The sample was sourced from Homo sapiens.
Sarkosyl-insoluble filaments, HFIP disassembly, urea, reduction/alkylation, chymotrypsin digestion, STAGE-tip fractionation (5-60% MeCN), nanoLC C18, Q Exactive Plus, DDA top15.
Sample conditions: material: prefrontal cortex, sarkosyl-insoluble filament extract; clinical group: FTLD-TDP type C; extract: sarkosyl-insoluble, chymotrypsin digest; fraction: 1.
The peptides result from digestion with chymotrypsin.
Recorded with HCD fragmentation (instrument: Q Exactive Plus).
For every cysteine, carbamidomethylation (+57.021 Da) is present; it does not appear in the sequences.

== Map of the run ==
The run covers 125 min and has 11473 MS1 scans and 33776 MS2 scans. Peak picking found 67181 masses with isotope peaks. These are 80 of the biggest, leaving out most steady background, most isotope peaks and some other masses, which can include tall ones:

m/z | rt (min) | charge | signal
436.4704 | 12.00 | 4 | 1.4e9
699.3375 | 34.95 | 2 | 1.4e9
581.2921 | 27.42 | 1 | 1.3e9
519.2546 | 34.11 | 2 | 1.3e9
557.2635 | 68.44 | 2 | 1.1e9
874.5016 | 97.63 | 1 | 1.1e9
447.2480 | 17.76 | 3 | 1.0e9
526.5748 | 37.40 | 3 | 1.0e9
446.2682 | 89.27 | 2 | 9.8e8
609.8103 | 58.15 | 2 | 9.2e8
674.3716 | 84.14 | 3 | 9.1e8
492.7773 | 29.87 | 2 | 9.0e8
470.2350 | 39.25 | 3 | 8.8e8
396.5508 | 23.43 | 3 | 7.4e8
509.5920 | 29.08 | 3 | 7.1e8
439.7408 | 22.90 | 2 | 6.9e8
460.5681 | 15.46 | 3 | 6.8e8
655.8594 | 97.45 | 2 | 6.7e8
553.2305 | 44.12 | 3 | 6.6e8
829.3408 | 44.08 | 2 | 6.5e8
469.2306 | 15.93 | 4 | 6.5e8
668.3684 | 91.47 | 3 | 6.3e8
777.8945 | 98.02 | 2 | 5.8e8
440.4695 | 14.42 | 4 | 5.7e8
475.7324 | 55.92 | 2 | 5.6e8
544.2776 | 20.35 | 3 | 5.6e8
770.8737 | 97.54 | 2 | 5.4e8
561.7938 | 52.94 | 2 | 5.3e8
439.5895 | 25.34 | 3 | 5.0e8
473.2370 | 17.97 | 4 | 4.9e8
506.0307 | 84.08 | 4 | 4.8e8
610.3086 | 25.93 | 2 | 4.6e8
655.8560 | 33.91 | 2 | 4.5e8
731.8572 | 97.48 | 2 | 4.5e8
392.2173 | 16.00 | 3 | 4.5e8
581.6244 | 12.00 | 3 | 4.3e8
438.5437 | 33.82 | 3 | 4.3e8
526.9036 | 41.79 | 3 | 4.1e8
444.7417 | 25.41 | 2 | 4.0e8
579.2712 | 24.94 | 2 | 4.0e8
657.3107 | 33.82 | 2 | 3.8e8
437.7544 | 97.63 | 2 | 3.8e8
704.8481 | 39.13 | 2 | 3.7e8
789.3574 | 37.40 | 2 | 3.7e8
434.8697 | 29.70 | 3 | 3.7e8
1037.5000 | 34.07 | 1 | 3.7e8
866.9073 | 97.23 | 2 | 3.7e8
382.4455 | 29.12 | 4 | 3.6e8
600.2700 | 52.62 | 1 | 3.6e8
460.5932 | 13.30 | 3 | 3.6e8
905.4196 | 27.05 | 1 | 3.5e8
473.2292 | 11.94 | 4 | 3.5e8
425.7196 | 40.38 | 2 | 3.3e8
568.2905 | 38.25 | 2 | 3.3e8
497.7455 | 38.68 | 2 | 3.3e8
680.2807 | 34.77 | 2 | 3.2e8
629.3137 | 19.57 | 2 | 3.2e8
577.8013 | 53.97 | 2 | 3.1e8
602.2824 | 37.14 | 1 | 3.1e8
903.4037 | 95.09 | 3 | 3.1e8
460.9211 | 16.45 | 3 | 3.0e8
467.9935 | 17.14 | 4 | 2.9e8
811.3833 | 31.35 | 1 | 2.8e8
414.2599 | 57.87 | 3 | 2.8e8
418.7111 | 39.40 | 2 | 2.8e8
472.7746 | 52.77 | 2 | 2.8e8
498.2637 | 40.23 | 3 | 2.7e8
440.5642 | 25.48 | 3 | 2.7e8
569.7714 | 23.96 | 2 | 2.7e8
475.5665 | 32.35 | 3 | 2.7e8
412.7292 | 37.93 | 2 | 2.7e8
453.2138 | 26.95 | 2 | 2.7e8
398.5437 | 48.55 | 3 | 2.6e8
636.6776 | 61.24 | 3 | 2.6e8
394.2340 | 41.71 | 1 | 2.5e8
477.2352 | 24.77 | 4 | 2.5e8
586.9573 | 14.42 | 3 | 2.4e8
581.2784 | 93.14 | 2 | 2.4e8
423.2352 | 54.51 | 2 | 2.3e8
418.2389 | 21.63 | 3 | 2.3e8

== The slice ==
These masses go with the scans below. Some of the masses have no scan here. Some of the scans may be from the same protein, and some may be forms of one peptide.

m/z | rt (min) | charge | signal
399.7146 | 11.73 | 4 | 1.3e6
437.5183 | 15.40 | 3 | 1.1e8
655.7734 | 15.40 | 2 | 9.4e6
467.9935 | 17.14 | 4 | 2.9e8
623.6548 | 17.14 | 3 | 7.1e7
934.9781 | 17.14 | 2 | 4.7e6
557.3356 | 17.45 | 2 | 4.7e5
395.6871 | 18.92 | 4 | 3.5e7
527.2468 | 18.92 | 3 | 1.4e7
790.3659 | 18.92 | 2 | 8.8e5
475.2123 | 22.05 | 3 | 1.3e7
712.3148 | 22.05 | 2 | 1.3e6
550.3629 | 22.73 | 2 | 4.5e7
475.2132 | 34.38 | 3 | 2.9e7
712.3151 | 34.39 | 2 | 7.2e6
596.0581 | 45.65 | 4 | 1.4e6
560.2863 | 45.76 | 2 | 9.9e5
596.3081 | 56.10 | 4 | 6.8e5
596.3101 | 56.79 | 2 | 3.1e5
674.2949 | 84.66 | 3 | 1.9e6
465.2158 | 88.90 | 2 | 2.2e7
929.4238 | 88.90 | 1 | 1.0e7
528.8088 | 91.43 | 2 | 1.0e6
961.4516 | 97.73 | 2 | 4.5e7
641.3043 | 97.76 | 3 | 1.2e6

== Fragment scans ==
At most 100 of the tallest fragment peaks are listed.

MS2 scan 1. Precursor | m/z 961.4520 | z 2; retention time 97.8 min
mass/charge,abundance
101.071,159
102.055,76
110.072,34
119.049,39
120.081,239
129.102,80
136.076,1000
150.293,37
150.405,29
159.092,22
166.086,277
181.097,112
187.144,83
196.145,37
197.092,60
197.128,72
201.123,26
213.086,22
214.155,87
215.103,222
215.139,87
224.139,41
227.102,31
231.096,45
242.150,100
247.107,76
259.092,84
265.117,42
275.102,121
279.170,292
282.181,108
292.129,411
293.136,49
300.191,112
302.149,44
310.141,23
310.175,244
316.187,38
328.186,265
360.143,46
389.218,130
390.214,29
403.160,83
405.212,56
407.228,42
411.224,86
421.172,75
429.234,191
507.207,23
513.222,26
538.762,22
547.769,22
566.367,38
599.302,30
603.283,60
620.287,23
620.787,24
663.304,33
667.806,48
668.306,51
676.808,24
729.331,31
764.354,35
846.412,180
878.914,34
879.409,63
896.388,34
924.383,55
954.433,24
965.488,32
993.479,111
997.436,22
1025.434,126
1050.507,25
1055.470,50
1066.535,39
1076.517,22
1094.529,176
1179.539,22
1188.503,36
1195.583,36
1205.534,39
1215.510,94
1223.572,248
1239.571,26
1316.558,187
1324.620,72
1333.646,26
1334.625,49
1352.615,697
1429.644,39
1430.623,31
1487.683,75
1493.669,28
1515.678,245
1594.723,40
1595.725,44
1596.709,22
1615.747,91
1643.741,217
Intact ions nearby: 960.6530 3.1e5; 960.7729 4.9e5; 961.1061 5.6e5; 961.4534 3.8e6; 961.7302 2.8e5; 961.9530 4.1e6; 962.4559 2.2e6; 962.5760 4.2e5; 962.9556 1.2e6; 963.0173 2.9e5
Matched peaks:
- y1, 166.086
- y2, 279.170
- y3, 407.228
- y10, 1333.646
- y11, 1493.669
- y12, 1594.723
- b2, 215.103
- b3, 328.186
- b4, 429.234
- b7, 846.412
- b8, 993.479
- b9, 1094.529
- b9++, 547.769
- b10, 1223.572
- b11, 1352.615
- b11++, 676.808
- b12, 1515.678
- b13, 1643.741
- b14++, 878.914
- y3-H2O, 389.218
- b2-H2O, 197.092
- b3-H2O, 310.175
- b4-H2O, 411.224
- b9-H2O, 1076.517
- b9-H2O++, 538.762
- b10-H2O++, 603.283
- b11-H2O++, 667.806
- a3, 300.191
- a8, 965.488
- a9, 1066.535
- a10, 1195.583
- a11, 1324.620
- a12, 1487.683
- a13, 1615.747
- TI-CO internal, 187.144
- TI-H2O internal, 197.128
- TE-H2O internal, 213.086
- QL-CO internal, 214.155
- TI internal, 215.139
- TE internal, 231.096
- QL internal, 242.150
- EE internal, 259.092
- YQ internal, 292.129
- TIT internal, 316.187
- EYQ-H2O internal, 403.160
- YQL internal, 405.212
- EYQ internal, 421.172
- FTEE internal, 507.207
- imm Q, 101.071
- imm E, 102.055
- imm F, 120.081
- imm Y, 136.076
- b11-H2O++ M+1, 668.306
- b14++ M+1, 879.409
- y12 M+1, 1595.725
Potential peptides:
1. [Acetyl]-ATITCTRFTEEYQLF 99%
Source protein: Calcium/calmodulin-dependent protein kinase type II subunit alpha (CAMK2A, Q9UQM7)

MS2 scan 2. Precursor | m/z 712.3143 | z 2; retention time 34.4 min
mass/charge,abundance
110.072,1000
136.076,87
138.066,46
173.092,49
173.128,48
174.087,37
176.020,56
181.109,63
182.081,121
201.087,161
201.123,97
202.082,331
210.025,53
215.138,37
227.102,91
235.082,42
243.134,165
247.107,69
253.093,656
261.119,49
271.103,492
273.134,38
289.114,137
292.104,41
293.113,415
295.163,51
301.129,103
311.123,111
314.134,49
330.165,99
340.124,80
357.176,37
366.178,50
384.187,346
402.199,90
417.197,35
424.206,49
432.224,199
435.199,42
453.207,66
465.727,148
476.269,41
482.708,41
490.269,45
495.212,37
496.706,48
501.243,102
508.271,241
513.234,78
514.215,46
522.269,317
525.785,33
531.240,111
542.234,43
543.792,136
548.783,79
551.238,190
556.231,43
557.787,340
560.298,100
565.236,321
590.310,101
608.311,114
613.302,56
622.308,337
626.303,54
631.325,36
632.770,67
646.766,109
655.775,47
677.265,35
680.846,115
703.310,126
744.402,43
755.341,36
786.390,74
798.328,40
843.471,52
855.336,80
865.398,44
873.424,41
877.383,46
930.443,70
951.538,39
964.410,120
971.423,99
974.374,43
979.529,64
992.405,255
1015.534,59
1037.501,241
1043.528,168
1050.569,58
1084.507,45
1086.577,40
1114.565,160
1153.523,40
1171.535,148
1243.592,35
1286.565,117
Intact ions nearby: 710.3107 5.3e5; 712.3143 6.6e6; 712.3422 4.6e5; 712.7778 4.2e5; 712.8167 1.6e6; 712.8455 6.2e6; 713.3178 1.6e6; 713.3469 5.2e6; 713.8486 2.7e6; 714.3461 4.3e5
Matched peaks:
- y2, 295.163
- y3, 432.224
- y5, 626.303
- y6, 755.341
- y8, 971.423
- y9, 1084.507
- y10, 1171.535
- y11, 1286.565
- b2, 253.093
- b3, 340.124
- b4, 453.207
- b7, 798.328
- b9, 992.405
- b9++, 496.706
- b10++, 565.236
- b11++, 646.766
- y10-H2O, 1153.523
- b2-H2O, 235.082
- b4-H2O, 435.199
- b10-H2O++, 556.231
- a9, 964.410
- prec-H2O++, 703.310
- ISE internal, 330.165
- SISE internal, 417.197
- GHHY internal, 495.212
- imm H, 110.072
- imm Y, 136.076
Potential peptides:
1. HDSISEEGHHYL 99%
Source protein: Calcium/calmodulin-dependent protein kinase type II subunit alpha (CAMK2A, Q9UQM7)

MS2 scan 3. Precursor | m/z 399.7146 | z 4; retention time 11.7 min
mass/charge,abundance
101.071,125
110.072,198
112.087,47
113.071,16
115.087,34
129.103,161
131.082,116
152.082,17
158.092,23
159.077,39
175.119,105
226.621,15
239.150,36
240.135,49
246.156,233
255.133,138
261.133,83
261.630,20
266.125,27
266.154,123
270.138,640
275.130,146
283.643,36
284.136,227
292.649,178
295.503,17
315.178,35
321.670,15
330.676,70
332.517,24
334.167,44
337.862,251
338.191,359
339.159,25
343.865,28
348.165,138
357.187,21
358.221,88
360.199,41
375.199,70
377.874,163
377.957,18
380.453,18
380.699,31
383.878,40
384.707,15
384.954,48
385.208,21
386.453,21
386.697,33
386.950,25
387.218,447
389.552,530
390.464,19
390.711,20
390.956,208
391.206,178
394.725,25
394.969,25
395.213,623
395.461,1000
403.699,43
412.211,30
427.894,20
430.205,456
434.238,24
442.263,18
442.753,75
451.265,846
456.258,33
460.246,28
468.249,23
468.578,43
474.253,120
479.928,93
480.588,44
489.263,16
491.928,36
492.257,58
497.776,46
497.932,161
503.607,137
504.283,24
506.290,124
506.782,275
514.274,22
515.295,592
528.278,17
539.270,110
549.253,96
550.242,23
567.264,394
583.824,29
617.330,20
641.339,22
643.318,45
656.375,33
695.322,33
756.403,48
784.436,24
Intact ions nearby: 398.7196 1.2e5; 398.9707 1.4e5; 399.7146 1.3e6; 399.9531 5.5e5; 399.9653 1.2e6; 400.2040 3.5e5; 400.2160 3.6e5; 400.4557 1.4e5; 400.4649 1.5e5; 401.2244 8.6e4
Matched peaks:
- y1, 175.119
- y2, 246.156
- y3, 375.199
- y4++, 266.154
- y5++, 330.676
- y6++, 387.218
- y7++, 451.265
- y8++, 515.295
- y8+++, 343.865
- y9++, 583.824
- y9+++, 389.552
- y10++, 641.339
- y10+++, 427.894
- y11+++, 479.928
- y11++++, 360.199
- y12+++, 503.607
- y12++++, 377.957
- b2, 159.077
- b3, 315.178
- b3++, 158.092
- b4, 430.205
- b5, 567.264
- b5++, 284.136
- b6, 695.322
- b6++, 348.165
- b7++, 412.211
- y3-H2O, 357.187
- y4-NH3, 514.274
- y5-NH3, 643.318
- y5-H2O++, 321.670
- y6-NH3, 756.403
- y7-H2O++, 442.263
- y7-NH3++, 442.753
- y8-H2O++, 506.290
- y8-NH3++, 506.782
- b5-H2O, 549.253
- b5-NH3, 550.242
- b5-H2O++, 275.130
- b6-H2O++, 339.159
- b7-NH3++, 403.699
- b8-NH3++, 460.246
- a2, 131.082
- a5, 539.270
- prec-H2O++++, 395.213
- prec-NH3++++, 395.461
- HQ internal, 266.125
- LERE internal, 528.278
- imm Q, 101.071
- imm H, 110.072
- imm R-NH3, 112.087
Potential peptides:
1. SARDHQKLEREAR 99%
Source protein: Calcium/calmodulin-dependent protein kinase type II subunit alpha (CAMK2A, Q9UQM7) (or a close relative)

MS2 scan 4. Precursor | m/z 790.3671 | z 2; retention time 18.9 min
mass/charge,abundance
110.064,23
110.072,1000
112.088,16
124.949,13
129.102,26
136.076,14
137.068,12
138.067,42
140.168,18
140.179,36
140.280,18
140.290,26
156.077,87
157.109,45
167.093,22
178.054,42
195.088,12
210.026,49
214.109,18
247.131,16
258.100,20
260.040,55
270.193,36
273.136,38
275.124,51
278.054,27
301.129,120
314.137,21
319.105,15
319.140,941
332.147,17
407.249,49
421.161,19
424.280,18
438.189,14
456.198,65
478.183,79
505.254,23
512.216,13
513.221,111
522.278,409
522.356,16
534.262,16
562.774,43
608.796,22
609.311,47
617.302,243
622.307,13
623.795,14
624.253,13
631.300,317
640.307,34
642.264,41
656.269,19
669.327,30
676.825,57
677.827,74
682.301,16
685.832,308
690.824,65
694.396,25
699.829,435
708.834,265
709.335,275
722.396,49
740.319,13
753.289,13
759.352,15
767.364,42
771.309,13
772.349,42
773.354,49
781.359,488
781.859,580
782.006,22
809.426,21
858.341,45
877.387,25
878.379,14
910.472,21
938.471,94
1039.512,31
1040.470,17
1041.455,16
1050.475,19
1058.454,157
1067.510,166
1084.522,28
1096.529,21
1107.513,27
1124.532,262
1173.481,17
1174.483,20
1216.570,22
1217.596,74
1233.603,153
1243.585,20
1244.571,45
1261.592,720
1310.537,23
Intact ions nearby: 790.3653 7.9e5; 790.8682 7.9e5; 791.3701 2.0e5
Matched peaks:
- y2, 319.140
- y3, 456.198
- y4, 513.221
- y5, 642.264
- y6, 771.309
- y7, 858.341
- y9, 1058.454
- y10, 1173.481
- y11, 1310.537
- b2, 270.193
- b3, 407.249
- b4, 522.278
- b5, 609.311
- b6, 722.396
- b7, 809.426
- b8, 938.471
- b9, 1067.510
- b9++, 534.262
- b10, 1124.532
- b10++, 562.774
- b11, 1261.592
- b11++, 631.300
- b12++, 699.829
- y2-H2O, 301.129
- y3-H2O, 438.189
- y5-H2O, 624.253
- y6-H2O, 753.289
- b4-NH3, 505.254
- b10-NH3, 1107.513
- b11-H2O, 1243.585
- b11-NH3, 1244.571
- b12-H2O++, 690.824
- a6, 694.396
- a8, 910.472
- a9, 1039.512
- a11, 1233.603
- prec-H2O++, 781.359
- prec-NH3++, 781.859
- GH-CO internal, 167.093
- GH internal, 195.088
- HH-CO internal, 247.131
- HH internal, 275.124
- GHH internal, 332.147
- imm H, 110.072
- imm R-NH3, 112.088
- imm Y, 136.076
- y10 M+1, 1174.483
Potential peptides:
1. RLHDSISEEGHHY 99%
Source protein: Calcium/calmodulin-dependent protein kinase type II subunit alpha (CAMK2A, Q9UQM7)

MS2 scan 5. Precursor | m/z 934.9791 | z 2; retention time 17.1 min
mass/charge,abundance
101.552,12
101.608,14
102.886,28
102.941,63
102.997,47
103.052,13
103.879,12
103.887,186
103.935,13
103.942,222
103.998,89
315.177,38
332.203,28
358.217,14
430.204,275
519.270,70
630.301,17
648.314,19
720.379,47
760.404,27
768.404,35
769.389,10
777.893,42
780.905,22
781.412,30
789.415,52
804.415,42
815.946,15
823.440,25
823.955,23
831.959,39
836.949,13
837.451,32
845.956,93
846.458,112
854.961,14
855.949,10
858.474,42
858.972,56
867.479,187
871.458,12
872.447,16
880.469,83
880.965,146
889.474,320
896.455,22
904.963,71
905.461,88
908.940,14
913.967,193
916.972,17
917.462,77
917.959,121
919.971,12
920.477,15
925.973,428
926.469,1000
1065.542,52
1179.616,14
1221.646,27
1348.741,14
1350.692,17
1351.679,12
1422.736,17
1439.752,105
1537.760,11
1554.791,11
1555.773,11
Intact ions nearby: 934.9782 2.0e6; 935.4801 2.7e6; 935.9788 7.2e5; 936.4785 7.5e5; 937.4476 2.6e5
Compared with scan 3, the neutral mass is about 273.11 Da heavier. Recurring here: scan 3's b3 and b4. Shifted by that mass, divided by the ion's charge: that scan's y2 to 519.270 (y4 here), y3 to 648.314 (y5 here), y9++ to 720.379 (y11++ here), y10++ to 777.893 (y12++ here).
Matched peaks:
- y4, 519.270
- y5, 648.314
- y6, 804.415
- y11, 1439.752
- y11++, 720.379
- y12, 1554.791
- y12++, 777.893
- y13++, 855.949
- b3, 315.177
- b4, 430.204
- b9, 1065.542
- b10, 1221.646
- b11, 1350.692
- b13++, 789.415
- b14++, 845.956
- y5-H2O, 630.301
- y11-NH3, 1422.736
- y12-NH3, 1537.760
- b13-NH3++, 780.905
- b14-H2O++, 836.949
- b14-NH3++, 837.451
- prec-H2O++, 925.973
- prec-NH3++, 926.469
- b13-NH3++ M+1, 781.412
- b14++ M+1, 846.458
Potential peptides:
1. SARDHQKLEREARIC 99%
Source protein: Calcium/calmodulin-dependent protein kinase type II subunit alpha (CAMK2A, Q9UQM7) (or a close relative)

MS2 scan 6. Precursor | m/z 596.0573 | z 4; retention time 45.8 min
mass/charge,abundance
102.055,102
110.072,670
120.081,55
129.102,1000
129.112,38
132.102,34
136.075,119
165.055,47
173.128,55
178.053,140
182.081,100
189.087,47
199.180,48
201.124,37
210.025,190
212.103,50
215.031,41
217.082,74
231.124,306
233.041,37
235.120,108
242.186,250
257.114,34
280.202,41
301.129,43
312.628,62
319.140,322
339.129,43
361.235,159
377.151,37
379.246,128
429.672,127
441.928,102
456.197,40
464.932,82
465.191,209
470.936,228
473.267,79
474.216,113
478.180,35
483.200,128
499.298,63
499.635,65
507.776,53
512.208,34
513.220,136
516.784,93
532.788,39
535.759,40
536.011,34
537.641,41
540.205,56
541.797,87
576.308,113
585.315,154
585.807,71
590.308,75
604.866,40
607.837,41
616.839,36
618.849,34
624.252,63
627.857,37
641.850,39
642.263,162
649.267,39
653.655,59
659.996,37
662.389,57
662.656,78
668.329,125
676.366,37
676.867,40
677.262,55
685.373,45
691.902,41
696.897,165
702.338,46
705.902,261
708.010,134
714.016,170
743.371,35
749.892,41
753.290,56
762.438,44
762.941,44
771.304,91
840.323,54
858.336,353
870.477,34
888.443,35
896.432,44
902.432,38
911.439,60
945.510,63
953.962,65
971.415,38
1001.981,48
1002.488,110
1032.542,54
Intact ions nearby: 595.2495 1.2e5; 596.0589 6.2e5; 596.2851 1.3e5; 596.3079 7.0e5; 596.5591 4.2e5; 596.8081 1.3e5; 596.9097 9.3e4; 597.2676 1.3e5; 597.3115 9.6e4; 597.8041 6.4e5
Against scan 4, the neutral mass is about 801.48 Da heavier. Recurring here: scan 4's y2, y3, y4, y5, y6 and y7.
Matched peaks:
- y1, 182.081
- y2, 319.140
- y3, 456.197
- y4, 513.220
- y4++, 257.114
- y5, 642.263
- y6, 771.304
- y7, 858.336
- y7++, 429.672
- y8, 971.415
- y15++, 896.432
- y17++, 1001.981
- y17+++, 668.329
- y18+++, 714.016
- y18++++, 535.759
- b2, 242.186
- b3, 379.246
- b10++, 604.866
- b11++, 662.389
- b11+++, 441.928
- b12++, 705.902
- b12+++, 470.936
- b13++, 762.438
- b14+++, 537.641
- b15++, 870.477
- y2-H2O, 301.129
- y5-H2O, 624.252
- y5-H2O++, 312.628
- y6-H2O, 753.290
- y6-H2O++, 377.151
- y7-H2O, 840.323
- b3-H2O, 361.235
- b12-H2O++, 696.897
- SI-CO internal, 173.128
- SE-CO internal, 189.087
- SI internal, 201.124
- PN internal, 212.103
- SE internal, 217.082
- HP internal, 235.120
- imm E, 102.055
- imm H, 110.072
- imm R, 129.112
- imm Y, 136.075
- y18++++ M+1, 536.011
- b13++ M+1, 762.941
- y17++ M+1, 1002.488
Potential peptides:
1. LKHPNIVRLHDSISEEGHHY 99%
Source protein: Calcium/calmodulin-dependent protein kinase type II subunit alpha (CAMK2A, Q9UQM7)

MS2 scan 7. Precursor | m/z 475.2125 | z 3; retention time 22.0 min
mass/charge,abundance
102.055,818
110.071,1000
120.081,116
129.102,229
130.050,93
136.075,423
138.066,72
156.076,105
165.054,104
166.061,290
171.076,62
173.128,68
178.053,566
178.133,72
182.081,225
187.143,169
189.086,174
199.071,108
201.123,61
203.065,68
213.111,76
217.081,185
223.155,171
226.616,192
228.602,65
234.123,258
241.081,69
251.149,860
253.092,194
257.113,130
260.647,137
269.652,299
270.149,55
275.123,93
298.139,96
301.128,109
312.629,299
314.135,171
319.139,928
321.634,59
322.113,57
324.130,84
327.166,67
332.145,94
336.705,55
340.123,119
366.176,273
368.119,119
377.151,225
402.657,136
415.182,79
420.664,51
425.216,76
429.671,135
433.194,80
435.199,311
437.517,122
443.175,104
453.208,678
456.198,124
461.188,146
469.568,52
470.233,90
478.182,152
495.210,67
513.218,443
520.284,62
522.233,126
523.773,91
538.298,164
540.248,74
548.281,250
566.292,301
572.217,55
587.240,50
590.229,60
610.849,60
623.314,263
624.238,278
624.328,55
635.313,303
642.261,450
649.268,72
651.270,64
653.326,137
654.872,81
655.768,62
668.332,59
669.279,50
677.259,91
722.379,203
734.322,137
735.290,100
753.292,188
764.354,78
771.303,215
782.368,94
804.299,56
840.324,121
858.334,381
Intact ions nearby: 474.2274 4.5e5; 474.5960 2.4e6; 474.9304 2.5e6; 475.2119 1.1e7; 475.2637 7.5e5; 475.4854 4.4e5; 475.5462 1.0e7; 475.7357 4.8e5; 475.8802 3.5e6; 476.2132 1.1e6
Relative to scan 4, this peptide measures about 156.10 Da lighter. Recurring here: scan 4's y2, y3, y4, y5, y6 and y7. Moved by the same mass: that scan's b3 to 251.149 (b2 here), b4 to 366.176 (b3 here), b5 to 453.208 (b4 here), b6 to 566.292 (b5 here), b7 to 653.326 (b6 here).
Matched peaks:
- y1, 182.081
- y2, 319.139
- y3, 456.198
- y3++, 228.602
- y4, 513.218
- y4++, 257.113
- y5, 642.261
- y5++, 321.634
- y6, 771.303
- y7, 858.334
- y7++, 429.671
- y10++, 587.240
- y11++, 655.768
- y11+++, 437.517
- b2, 251.149
- b3, 366.176
- b4, 453.208
- b5, 566.292
- b6, 653.326
- b6++, 327.166
- b7, 782.368
- y2-H2O, 301.128
- y4-H2O, 495.210
- y5-H2O++, 312.629
- y6-H2O, 753.292
- y6-H2O++, 377.151
- y7-H2O, 840.324
- y7-H2O++, 420.664
- b4-H2O, 435.199
- b5-H2O, 548.281
- b6-H2O, 635.313
- b7-H2O, 764.354
- a2, 223.155
- a4, 425.216
- a5, 538.298
- SI-CO internal, 173.128
- SE-CO internal, 189.086
- SE-H2O internal, 199.071
- SI internal, 201.123
- DS internal, 203.065
- SE internal, 217.081
- HD internal, 253.092
- HH internal, 275.123
- HDS-H2O internal, 322.113
- EGH internal, 324.130
- GHH internal, 332.145
- HDS internal, 340.123
- EGHH internal, 461.188
- imm E, 102.055
- imm H, 110.071
- imm Y, 136.075
Potential peptides:
1. LHDSISEEGHHY 99%
Source protein: Calcium/calmodulin-dependent protein kinase type II subunit alpha (CAMK2A, Q9UQM7)

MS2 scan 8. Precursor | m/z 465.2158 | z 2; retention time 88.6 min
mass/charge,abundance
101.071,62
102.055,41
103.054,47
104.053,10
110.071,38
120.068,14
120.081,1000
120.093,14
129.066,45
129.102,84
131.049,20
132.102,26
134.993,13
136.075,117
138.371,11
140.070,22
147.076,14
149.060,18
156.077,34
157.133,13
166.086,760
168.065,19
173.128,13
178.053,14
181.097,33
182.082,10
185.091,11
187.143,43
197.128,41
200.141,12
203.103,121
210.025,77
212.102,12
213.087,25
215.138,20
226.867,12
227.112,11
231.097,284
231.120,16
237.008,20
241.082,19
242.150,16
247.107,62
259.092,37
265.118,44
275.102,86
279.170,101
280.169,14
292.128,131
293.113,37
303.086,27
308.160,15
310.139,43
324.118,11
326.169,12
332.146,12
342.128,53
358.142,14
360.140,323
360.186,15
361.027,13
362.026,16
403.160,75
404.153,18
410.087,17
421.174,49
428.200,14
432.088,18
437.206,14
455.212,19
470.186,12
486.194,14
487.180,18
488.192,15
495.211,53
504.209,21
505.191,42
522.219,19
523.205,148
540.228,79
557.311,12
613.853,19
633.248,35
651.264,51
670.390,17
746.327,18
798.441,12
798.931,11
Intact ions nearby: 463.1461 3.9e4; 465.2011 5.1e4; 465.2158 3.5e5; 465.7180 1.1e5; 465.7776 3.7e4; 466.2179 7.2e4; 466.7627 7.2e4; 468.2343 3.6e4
Compared with scan 1, this peptide measures about 992.47 Da lighter. The peaks in common include scan 1's y1 and y2. Moved by the same mass: that scan's b10 to 231.097 (b2 here), b11 to 360.140 (b3 here), b12 to 523.205 (b4 here), b13 to 651.264 (b5 here).
Matched peaks:
- y1, 166.086
- y2, 279.170
- b2, 231.097
- b3, 360.140
- b4, 523.205
- b5, 651.264
- b2-H2O, 213.087
- b3-H2O, 342.128
- b4-H2O, 505.191
- b5-H2O, 633.248
- a2, 203.103
- a3, 332.146
- a4, 495.211
- EE-H2O internal, 241.082
- QL internal, 242.150
- EE internal, 259.092
- EY-CO internal, 265.118
- EY-H2O internal, 275.102
- YQ internal, 292.128
- EY internal, 293.113
- EYQ-H2O internal, 403.160
- EYQ internal, 421.174
- imm Q, 101.071
- imm E, 102.055
- imm F, 120.081
- imm Y, 136.075
Potential peptides:
1. TEEYQLF 98%
Source protein: Calcium/calmodulin-dependent protein kinase type II subunit alpha (CAMK2A, Q9UQM7)

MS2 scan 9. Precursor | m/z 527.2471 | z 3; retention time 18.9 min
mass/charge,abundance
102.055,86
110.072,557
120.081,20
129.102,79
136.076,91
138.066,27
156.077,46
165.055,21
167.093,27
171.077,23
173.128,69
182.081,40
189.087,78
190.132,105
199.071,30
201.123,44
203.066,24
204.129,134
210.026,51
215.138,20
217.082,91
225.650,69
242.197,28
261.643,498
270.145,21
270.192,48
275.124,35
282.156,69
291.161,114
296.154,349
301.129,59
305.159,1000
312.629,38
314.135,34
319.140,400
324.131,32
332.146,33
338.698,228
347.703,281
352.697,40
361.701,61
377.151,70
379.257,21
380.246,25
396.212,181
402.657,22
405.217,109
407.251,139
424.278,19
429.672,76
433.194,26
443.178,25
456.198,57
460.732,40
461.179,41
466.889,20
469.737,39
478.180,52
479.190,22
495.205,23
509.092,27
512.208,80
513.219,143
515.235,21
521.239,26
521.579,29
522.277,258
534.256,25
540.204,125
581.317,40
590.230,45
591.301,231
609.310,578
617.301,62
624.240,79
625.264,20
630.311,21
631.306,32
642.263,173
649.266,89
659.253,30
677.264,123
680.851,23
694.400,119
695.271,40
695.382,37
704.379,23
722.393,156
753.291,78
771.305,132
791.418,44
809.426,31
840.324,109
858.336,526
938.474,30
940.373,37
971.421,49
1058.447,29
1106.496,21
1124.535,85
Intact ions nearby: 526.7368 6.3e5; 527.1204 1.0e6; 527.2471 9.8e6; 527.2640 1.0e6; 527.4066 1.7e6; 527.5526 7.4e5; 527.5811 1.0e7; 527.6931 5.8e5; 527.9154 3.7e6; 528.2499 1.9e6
Same neutral mass as scan 4, at another charge and at about the same time. The peaks in common include scan 4's b10, y2, y3, y4, y5, y6, y7 and y9.
Matched peaks:
- y1, 182.081
- y2, 319.140
- y3, 456.198
- y4, 513.219
- y5, 642.263
- y6, 771.305
- y7, 858.336
- y7++, 429.672
- y8, 971.421
- y9, 1058.447
- b2, 270.192
- b3, 407.251
- b3++, 204.129
- b4, 522.277
- b4++, 261.643
- b5, 609.310
- b5++, 305.159
- b6, 722.393
- b6++, 361.701
- b7, 809.426
- b7++, 405.217
- b8, 938.474
- b8++, 469.737
- b9++, 534.256
- b10, 1124.535
- y2-H2O, 301.129
- y5-H2O++, 312.629
- y6-H2O, 753.291
- y6-H2O++, 377.151
- y7-H2O, 840.324
- b5-H2O, 591.301
- b5-H2O++, 296.154
- b6-H2O, 704.379
- b6-H2O++, 352.697
- b7-H2O, 791.418
- b7-H2O++, 396.212
- b8-H2O++, 460.732
- a2, 242.197
- a3, 379.257
- a5, 581.317
- a6, 694.400
- prec-H2O+++, 521.239
- SI-CO internal, 173.128
- SE-CO internal, 189.087
- SE-H2O internal, 199.071
- SI internal, 201.123
- DS internal, 203.066
- SE internal, 217.082
- HH internal, 275.124
- EGH internal, 324.131
- GHH internal, 332.146
- imm E, 102.055
- imm H, 110.072
- imm Y, 136.076
- prec-H2O+++ M+1, 521.579
Potential peptides:
1. RLHDSISEEGHHY 99%
Source protein: Calcium/calmodulin-dependent protein kinase type II subunit alpha (CAMK2A, Q9UQM7)

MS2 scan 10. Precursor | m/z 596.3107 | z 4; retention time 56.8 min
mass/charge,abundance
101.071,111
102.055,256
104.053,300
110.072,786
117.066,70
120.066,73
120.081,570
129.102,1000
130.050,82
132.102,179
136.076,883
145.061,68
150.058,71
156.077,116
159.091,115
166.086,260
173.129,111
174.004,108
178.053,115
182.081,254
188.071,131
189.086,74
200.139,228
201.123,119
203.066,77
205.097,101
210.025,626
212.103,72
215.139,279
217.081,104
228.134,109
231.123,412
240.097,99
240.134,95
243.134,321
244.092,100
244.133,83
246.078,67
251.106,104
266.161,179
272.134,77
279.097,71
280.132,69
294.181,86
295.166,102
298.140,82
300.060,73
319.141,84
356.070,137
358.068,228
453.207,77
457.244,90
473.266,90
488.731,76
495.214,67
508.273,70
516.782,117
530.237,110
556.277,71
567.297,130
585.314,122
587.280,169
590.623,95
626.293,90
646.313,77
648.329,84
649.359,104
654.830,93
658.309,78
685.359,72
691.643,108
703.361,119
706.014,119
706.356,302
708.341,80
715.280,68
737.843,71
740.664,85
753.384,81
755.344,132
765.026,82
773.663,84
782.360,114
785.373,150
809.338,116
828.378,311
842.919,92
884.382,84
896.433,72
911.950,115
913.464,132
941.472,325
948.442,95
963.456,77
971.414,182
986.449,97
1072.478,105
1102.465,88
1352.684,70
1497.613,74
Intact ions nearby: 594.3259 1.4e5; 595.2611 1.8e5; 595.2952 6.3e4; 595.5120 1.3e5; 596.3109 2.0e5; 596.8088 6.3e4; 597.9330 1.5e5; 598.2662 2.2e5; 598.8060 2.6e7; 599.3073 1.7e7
Matched peaks:
- y1, 132.102
- y2, 295.166
- y5, 626.293
- y6, 755.344
- y7, 884.382
- y8, 971.414
- y15++, 896.433
- y18+++, 706.014
- b2, 266.161
- b11++, 649.359
- imm E, 102.055
- imm H, 110.072
- imm Y, 136.076
Potential peptides:
1. KHPNIVRLHDSISEEGHHYL via the M+1 peak 90%
Source protein: Calcium/calmodulin-dependent protein kinase type II subunit alpha (CAMK2A, Q9UQM7)

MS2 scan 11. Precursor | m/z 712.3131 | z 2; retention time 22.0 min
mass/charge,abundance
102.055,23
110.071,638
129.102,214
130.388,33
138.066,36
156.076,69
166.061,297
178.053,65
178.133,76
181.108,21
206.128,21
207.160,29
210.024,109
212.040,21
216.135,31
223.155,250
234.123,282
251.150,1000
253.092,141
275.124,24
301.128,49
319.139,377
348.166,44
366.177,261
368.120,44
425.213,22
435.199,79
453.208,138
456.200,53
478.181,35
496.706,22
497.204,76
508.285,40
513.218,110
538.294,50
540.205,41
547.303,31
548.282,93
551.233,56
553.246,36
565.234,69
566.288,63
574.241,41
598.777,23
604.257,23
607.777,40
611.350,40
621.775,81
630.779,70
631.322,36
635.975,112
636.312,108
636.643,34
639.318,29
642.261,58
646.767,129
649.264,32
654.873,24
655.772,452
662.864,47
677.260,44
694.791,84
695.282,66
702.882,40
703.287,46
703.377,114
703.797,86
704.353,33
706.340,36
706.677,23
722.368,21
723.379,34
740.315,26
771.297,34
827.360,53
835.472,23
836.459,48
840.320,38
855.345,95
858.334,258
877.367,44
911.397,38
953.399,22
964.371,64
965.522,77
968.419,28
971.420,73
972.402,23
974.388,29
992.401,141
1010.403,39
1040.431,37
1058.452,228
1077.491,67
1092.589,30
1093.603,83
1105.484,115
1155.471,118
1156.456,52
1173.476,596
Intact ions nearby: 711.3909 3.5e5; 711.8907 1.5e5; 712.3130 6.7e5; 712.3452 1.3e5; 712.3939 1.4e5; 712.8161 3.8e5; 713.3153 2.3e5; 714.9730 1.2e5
Same neutral mass as scan 7, in a different charge state and at about the same time. Shared peaks include scan 7's b5, y2, y3, y4, y5, y6, y7 and y11++.
Matched peaks:
- y2, 319.139
- y3, 456.200
- y4, 513.218
- y5, 642.261
- y6, 771.297
- y7, 858.334
- y8, 971.420
- y9, 1058.452
- y10, 1173.476
- y11++, 655.772
- b2, 251.150
- b3, 366.177
- b4, 453.208
- b5, 566.288
- b8, 911.397
- b9, 968.419
- b10, 1105.484
- b10++, 553.246
- b11++, 621.775
- y2-H2O, 301.128
- y7-H2O, 840.320
- y8-H2O, 953.399
- y9-H2O, 1040.431
- y10-H2O, 1155.471
- y11-H2O++, 646.767
- b3-H2O, 348.166
- b4-H2O, 435.199
- b5-H2O, 548.282
- a2, 223.155
- a4, 425.213
- a5, 538.294
- a10, 1077.491
- prec-NH3++, 703.797
- HD internal, 253.092
- HH internal, 275.124
- imm E, 102.055
- imm H, 110.071
Potential peptides:
1. LHDSISEEGHHY 99%
Source protein: Calcium/calmodulin-dependent protein kinase type II subunit alpha (CAMK2A, Q9UQM7)

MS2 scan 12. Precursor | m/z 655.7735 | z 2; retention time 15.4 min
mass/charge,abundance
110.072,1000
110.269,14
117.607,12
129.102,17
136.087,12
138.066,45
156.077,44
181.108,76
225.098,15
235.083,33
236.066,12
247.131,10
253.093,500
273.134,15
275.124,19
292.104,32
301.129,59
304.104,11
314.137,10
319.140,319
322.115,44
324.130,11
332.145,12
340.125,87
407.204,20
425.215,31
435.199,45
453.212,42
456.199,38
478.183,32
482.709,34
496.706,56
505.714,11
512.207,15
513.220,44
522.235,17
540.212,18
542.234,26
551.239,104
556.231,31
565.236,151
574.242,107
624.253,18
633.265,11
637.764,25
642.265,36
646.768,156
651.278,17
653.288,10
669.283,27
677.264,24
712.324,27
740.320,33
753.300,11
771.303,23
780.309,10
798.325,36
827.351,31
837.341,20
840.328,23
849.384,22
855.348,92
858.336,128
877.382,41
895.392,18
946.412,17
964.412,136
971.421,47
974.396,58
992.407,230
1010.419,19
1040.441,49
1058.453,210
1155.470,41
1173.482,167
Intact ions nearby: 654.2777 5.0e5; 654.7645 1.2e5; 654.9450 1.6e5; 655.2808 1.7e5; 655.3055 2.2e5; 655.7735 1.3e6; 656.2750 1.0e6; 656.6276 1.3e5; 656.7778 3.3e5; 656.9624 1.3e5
Relative to scan 11, the neutral mass is about 113.08 Da lighter. Recurring here: that scan's y3, y4, y5, y6, y7, y8, y9 and y10. Shifted by that mass: scan 11's b3 to 253.093 (b2 here), b4 to 340.125 (b3 here), b5 to 453.212 (b4 here), b8 to 798.325 (b7 here), b9 to 855.348 (b8 here).
Matched peaks:
- y2, 319.140
- y3, 456.199
- y4, 513.220
- y5, 642.265
- y6, 771.303
- y7, 858.336
- y8, 971.421
- y9, 1058.453
- y10, 1173.482
- b2, 253.093
- b3, 340.125
- b4, 453.212
- b6, 669.283
- b7, 798.325
- b8, 855.348
- b9, 992.407
- b9++, 496.706
- b10++, 565.236
- y2-H2O, 301.129
- y5-H2O, 624.253
- y6-H2O, 753.300
- y7-H2O, 840.328
- y9-H2O, 1040.441
- y10-H2O, 1155.470
- b2-H2O, 235.083
- b3-H2O, 322.115
- b4-H2O, 435.199
- b5-H2O, 522.235
- b6-H2O, 651.278
- b7-H2O, 780.309
- b8-H2O, 837.341
- b9-H2O, 974.396
- b10-H2O++, 556.231
- a2, 225.098
- a4, 425.215
- a8, 827.351
- a9, 964.412
- prec-H2O++, 646.768
- HH-CO internal, 247.131
- HH internal, 275.124
- EGH internal, 324.130
- GHH internal, 332.145
- imm H, 110.072
Potential peptides:
1. HDSISEEGHHY 99%
Source protein: Calcium/calmodulin-dependent protein kinase type II subunit alpha (CAMK2A, Q9UQM7)

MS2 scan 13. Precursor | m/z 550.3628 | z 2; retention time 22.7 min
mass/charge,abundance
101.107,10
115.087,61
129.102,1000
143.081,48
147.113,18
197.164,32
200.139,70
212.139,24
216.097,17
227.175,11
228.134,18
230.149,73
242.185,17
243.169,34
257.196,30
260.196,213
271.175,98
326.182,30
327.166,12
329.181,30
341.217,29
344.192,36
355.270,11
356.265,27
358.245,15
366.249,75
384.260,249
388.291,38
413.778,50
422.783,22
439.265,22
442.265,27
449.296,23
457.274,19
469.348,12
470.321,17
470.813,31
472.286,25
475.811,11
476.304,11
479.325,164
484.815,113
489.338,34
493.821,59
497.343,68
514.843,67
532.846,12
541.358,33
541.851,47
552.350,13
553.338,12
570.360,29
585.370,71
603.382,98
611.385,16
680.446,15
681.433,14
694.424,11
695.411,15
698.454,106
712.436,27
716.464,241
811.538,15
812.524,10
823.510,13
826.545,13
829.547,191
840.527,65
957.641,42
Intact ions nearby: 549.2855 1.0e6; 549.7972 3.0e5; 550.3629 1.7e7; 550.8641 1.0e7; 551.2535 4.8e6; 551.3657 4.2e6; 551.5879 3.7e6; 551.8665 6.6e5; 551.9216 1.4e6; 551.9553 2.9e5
Matched peaks:
- y2, 260.196
- y3, 388.291
- y4, 489.338
- y5, 603.382
- y6, 716.464
- y7, 829.547
- y8, 957.641
- y8++, 479.325
- y9++, 514.843
- b2, 143.081
- b3, 271.175
- b4, 384.260
- b5, 497.343
- b6, 611.385
- b7, 712.436
- b8, 840.527
- b9++, 484.815
- y2-H2O, 242.185
- y2-NH3, 243.169
- y5-H2O, 585.370
- y6-H2O, 698.454
- y7-H2O, 811.538
- y7-NH3, 812.524
- y8-H2O++, 470.321
- y8-NH3++, 470.813
- b4-H2O, 366.249
- b7-H2O, 694.424
- b7-NH3, 695.411
- b9-H2O++, 475.811
- b9-NH3++, 476.304
- a2, 115.087
- a4, 356.265
- a5, 469.348
- prec-H2O++, 541.358
- prec-NH3++, 541.851
- AK internal, 200.139
- TK-H2O internal, 212.139
- NT internal, 216.097
- II internal, 227.175
- IN internal, 228.134
- TK internal, 230.149
- KK internal, 257.196
- NTK-H2O internal, 326.182
- INT internal, 329.181
- IIN internal, 341.217
- NTK internal, 344.192
- KII internal, 355.270
- TKK internal, 358.245
- IINT internal, 442.265
- INTK internal, 457.274
- NTKK internal, 472.286
- imm K, 101.107
Potential peptides:
1. AAKIINTKKL 99%
Source protein: Calcium/calmodulin-dependent protein kinase type II subunit alpha (CAMK2A, Q9UQM7) (or a close relative)

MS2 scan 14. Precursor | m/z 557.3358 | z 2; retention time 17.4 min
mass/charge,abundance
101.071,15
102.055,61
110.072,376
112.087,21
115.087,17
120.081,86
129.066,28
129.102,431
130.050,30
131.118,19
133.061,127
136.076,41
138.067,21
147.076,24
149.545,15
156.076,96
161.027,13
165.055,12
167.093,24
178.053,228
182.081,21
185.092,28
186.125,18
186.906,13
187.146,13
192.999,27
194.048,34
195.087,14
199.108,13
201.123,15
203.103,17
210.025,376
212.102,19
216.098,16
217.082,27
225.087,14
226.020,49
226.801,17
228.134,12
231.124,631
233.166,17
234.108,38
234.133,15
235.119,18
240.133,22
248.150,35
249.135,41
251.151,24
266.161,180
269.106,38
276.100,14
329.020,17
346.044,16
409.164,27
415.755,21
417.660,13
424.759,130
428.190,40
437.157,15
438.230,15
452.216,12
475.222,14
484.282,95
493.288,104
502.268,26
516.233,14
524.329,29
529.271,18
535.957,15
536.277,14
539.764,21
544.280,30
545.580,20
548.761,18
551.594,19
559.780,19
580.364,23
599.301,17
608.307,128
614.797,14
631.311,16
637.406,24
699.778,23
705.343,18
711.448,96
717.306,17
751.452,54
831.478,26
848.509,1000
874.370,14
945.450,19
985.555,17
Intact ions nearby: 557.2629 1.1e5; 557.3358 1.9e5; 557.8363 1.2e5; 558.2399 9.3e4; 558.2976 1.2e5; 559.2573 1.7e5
Matched peaks:
- y1, 156.076
- y4, 524.329
- y6, 751.452
- y7, 848.509
- y7++, 424.759
- y8++, 493.288
- b2, 266.161
- y1-H2O, 138.067
- y2-H2O, 251.151
- y7-NH3, 831.478
- b2-H2O, 248.150
- b2-NH3, 249.135
- imm H, 110.072
- imm R-NH3, 112.087
Potential peptides:
1. KHPNIVRLH 99%
Source protein: Calcium/calmodulin-dependent protein kinase type II subunit alpha (CAMK2A, Q9UQM7) (or a close relative)

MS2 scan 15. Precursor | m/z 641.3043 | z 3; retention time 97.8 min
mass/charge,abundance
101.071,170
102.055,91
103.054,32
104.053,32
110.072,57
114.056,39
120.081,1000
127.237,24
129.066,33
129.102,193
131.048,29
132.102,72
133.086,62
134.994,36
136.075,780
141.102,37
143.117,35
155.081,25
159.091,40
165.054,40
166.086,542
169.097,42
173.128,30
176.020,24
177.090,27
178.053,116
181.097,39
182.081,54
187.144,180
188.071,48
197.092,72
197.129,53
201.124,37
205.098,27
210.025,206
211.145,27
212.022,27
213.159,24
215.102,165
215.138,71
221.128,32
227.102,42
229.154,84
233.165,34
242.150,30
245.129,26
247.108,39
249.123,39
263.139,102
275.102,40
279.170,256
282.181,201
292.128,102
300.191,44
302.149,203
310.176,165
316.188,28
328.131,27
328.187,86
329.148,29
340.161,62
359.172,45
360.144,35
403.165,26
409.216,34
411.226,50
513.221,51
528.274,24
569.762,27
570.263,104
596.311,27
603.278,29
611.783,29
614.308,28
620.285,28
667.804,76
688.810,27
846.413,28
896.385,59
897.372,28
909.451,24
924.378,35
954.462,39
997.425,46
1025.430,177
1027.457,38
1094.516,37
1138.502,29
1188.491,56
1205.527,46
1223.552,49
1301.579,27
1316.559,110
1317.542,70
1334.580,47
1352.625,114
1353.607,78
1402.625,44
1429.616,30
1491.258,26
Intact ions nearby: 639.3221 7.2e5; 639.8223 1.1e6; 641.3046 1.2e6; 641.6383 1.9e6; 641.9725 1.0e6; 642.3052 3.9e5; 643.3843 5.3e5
Same neutral mass as scan 1, in a different charge state and at about the same time. Shared peaks include that scan's b2, b3, b7, b9, b10, b11, y1 and y2.
Matched peaks:
- y1, 166.086
- y2, 279.170
- b1, 114.056
- b2, 215.102
- b3, 328.187
- b7, 846.413
- b9, 1094.516
- b10, 1223.552
- b11, 1352.625
- b2-H2O, 197.092
- b3-H2O, 310.176
- b4-H2O, 411.226
- b10-H2O++, 603.278
- b11-H2O, 1334.580
- b11-H2O++, 667.804
- a3, 300.191
- TI-CO internal, 187.144
- TI-H2O internal, 197.129
- TI internal, 215.138
- FT-CO internal, 221.128
- QL internal, 242.150
- FT internal, 249.123
- YQ internal, 292.128
- TIT internal, 316.188
- imm Q, 101.071
- imm E, 102.055
- imm F, 120.081
- imm Y, 136.075
Potential peptides:
1. [Acetyl]-ATITCTRFTEEYQLF 99%
Source protein: Calcium/calmodulin-dependent protein kinase type II subunit alpha (CAMK2A, Q9UQM7)

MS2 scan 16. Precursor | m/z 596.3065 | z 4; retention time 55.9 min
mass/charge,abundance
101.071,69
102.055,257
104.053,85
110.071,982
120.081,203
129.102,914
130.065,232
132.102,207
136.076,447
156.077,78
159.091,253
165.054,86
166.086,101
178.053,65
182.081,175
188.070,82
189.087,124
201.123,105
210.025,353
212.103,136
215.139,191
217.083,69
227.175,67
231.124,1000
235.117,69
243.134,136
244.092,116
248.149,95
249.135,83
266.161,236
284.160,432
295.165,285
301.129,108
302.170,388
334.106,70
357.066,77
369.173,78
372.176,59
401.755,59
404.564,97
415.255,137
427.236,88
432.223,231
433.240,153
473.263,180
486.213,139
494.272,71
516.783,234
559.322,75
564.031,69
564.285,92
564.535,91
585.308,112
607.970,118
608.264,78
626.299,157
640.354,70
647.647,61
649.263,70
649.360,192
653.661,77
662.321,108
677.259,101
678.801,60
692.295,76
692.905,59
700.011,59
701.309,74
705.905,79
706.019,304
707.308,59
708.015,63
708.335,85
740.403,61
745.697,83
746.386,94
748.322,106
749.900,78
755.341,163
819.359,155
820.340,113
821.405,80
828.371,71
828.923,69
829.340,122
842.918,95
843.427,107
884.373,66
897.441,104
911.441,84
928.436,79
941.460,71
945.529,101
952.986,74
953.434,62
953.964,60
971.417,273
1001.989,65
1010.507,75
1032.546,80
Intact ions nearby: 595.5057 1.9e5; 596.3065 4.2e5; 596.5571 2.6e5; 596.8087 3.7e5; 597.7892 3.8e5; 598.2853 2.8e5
Matched peaks:
- y1, 132.102
- y2, 295.165
- y3, 432.223
- y5, 626.299
- y6, 755.341
- y7, 884.373
- y8, 971.417
- y8++, 486.213
- y16++, 952.986
- y18+++, 706.019
- y19++++, 564.031
- b2, 266.161
- b11++, 649.360
- b11+++, 433.240
- b12++, 705.905
- y6-H2O++, 369.173
- b2-H2O, 248.149
- b2-NH3, 249.135
- b11-H2O++, 640.354
- b13-H2O++, 740.403
- imm E, 102.055
- imm H, 110.071
- imm Y, 136.076
- y19++++ M+1, 564.285
- y19++++ M+2, 564.535
Potential peptides:
1. KHPNIVRLHDSISEEGHHYL via the M+1 peak 90%
Source protein: Calcium/calmodulin-dependent protein kinase type II subunit alpha (CAMK2A, Q9UQM7)

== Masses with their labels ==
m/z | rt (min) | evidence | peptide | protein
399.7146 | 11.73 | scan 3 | SARDHQKLEREAR | CAMK2A (or a close relative)
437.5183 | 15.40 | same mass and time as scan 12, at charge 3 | HDSISEEGHHY | CAMK2A
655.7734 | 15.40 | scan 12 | HDSISEEGHHY | CAMK2A
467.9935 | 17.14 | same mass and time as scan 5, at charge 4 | SARDHQKLEREARIC | CAMK2A (or a close relative)
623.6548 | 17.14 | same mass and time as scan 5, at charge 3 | SARDHQKLEREARIC | CAMK2A (or a close relative)
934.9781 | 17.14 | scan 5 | SARDHQKLEREARIC | CAMK2A (or a close relative)
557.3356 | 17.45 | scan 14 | KHPNIVRLH | CAMK2A (or a close relative)
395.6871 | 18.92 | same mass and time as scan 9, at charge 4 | RLHDSISEEGHHY | CAMK2A
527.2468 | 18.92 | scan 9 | RLHDSISEEGHHY | CAMK2A
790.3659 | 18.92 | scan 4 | RLHDSISEEGHHY | CAMK2A
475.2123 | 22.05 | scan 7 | LHDSISEEGHHY | CAMK2A
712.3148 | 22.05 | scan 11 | LHDSISEEGHHY | CAMK2A
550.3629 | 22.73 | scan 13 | AAKIINTKKL | CAMK2A (or a close relative)
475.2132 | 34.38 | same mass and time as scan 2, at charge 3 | HDSISEEGHHYL | CAMK2A
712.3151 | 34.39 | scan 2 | HDSISEEGHHYL | CAMK2A
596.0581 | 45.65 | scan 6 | LKHPNIVRLHDSISEEGHHY | CAMK2A
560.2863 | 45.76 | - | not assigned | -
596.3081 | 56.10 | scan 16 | KHPNIVRLHDSISEEGHHYL via the M+1 peak | CAMK2A
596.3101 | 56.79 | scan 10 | KHPNIVRLHDSISEEGHHYL via the M+1 peak | CAMK2A
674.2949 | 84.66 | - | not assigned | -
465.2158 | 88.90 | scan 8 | TEEYQLF | CAMK2A
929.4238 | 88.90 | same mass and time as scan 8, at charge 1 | TEEYQLF | CAMK2A
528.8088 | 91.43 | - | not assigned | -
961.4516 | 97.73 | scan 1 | [Acetyl]-ATITCTRFTEEYQLF | CAMK2A
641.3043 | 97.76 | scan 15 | [Acetyl]-ATITCTRFTEEYQLF | CAMK2A

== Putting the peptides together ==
- Scans 1, 2, 3, 4, 5, 6, 7, 8, 9, 10, 11, 12, 13, 14, 15 and 16: 12 peptides of Calcium/calmodulin-dependent protein kinase type II subunit alpha (CAMK2A, Q9UQM7). These scans cover residues 2-16, 40-64 and 67-87 of its 478 residues. 4 of the peptides could also come from a close relative.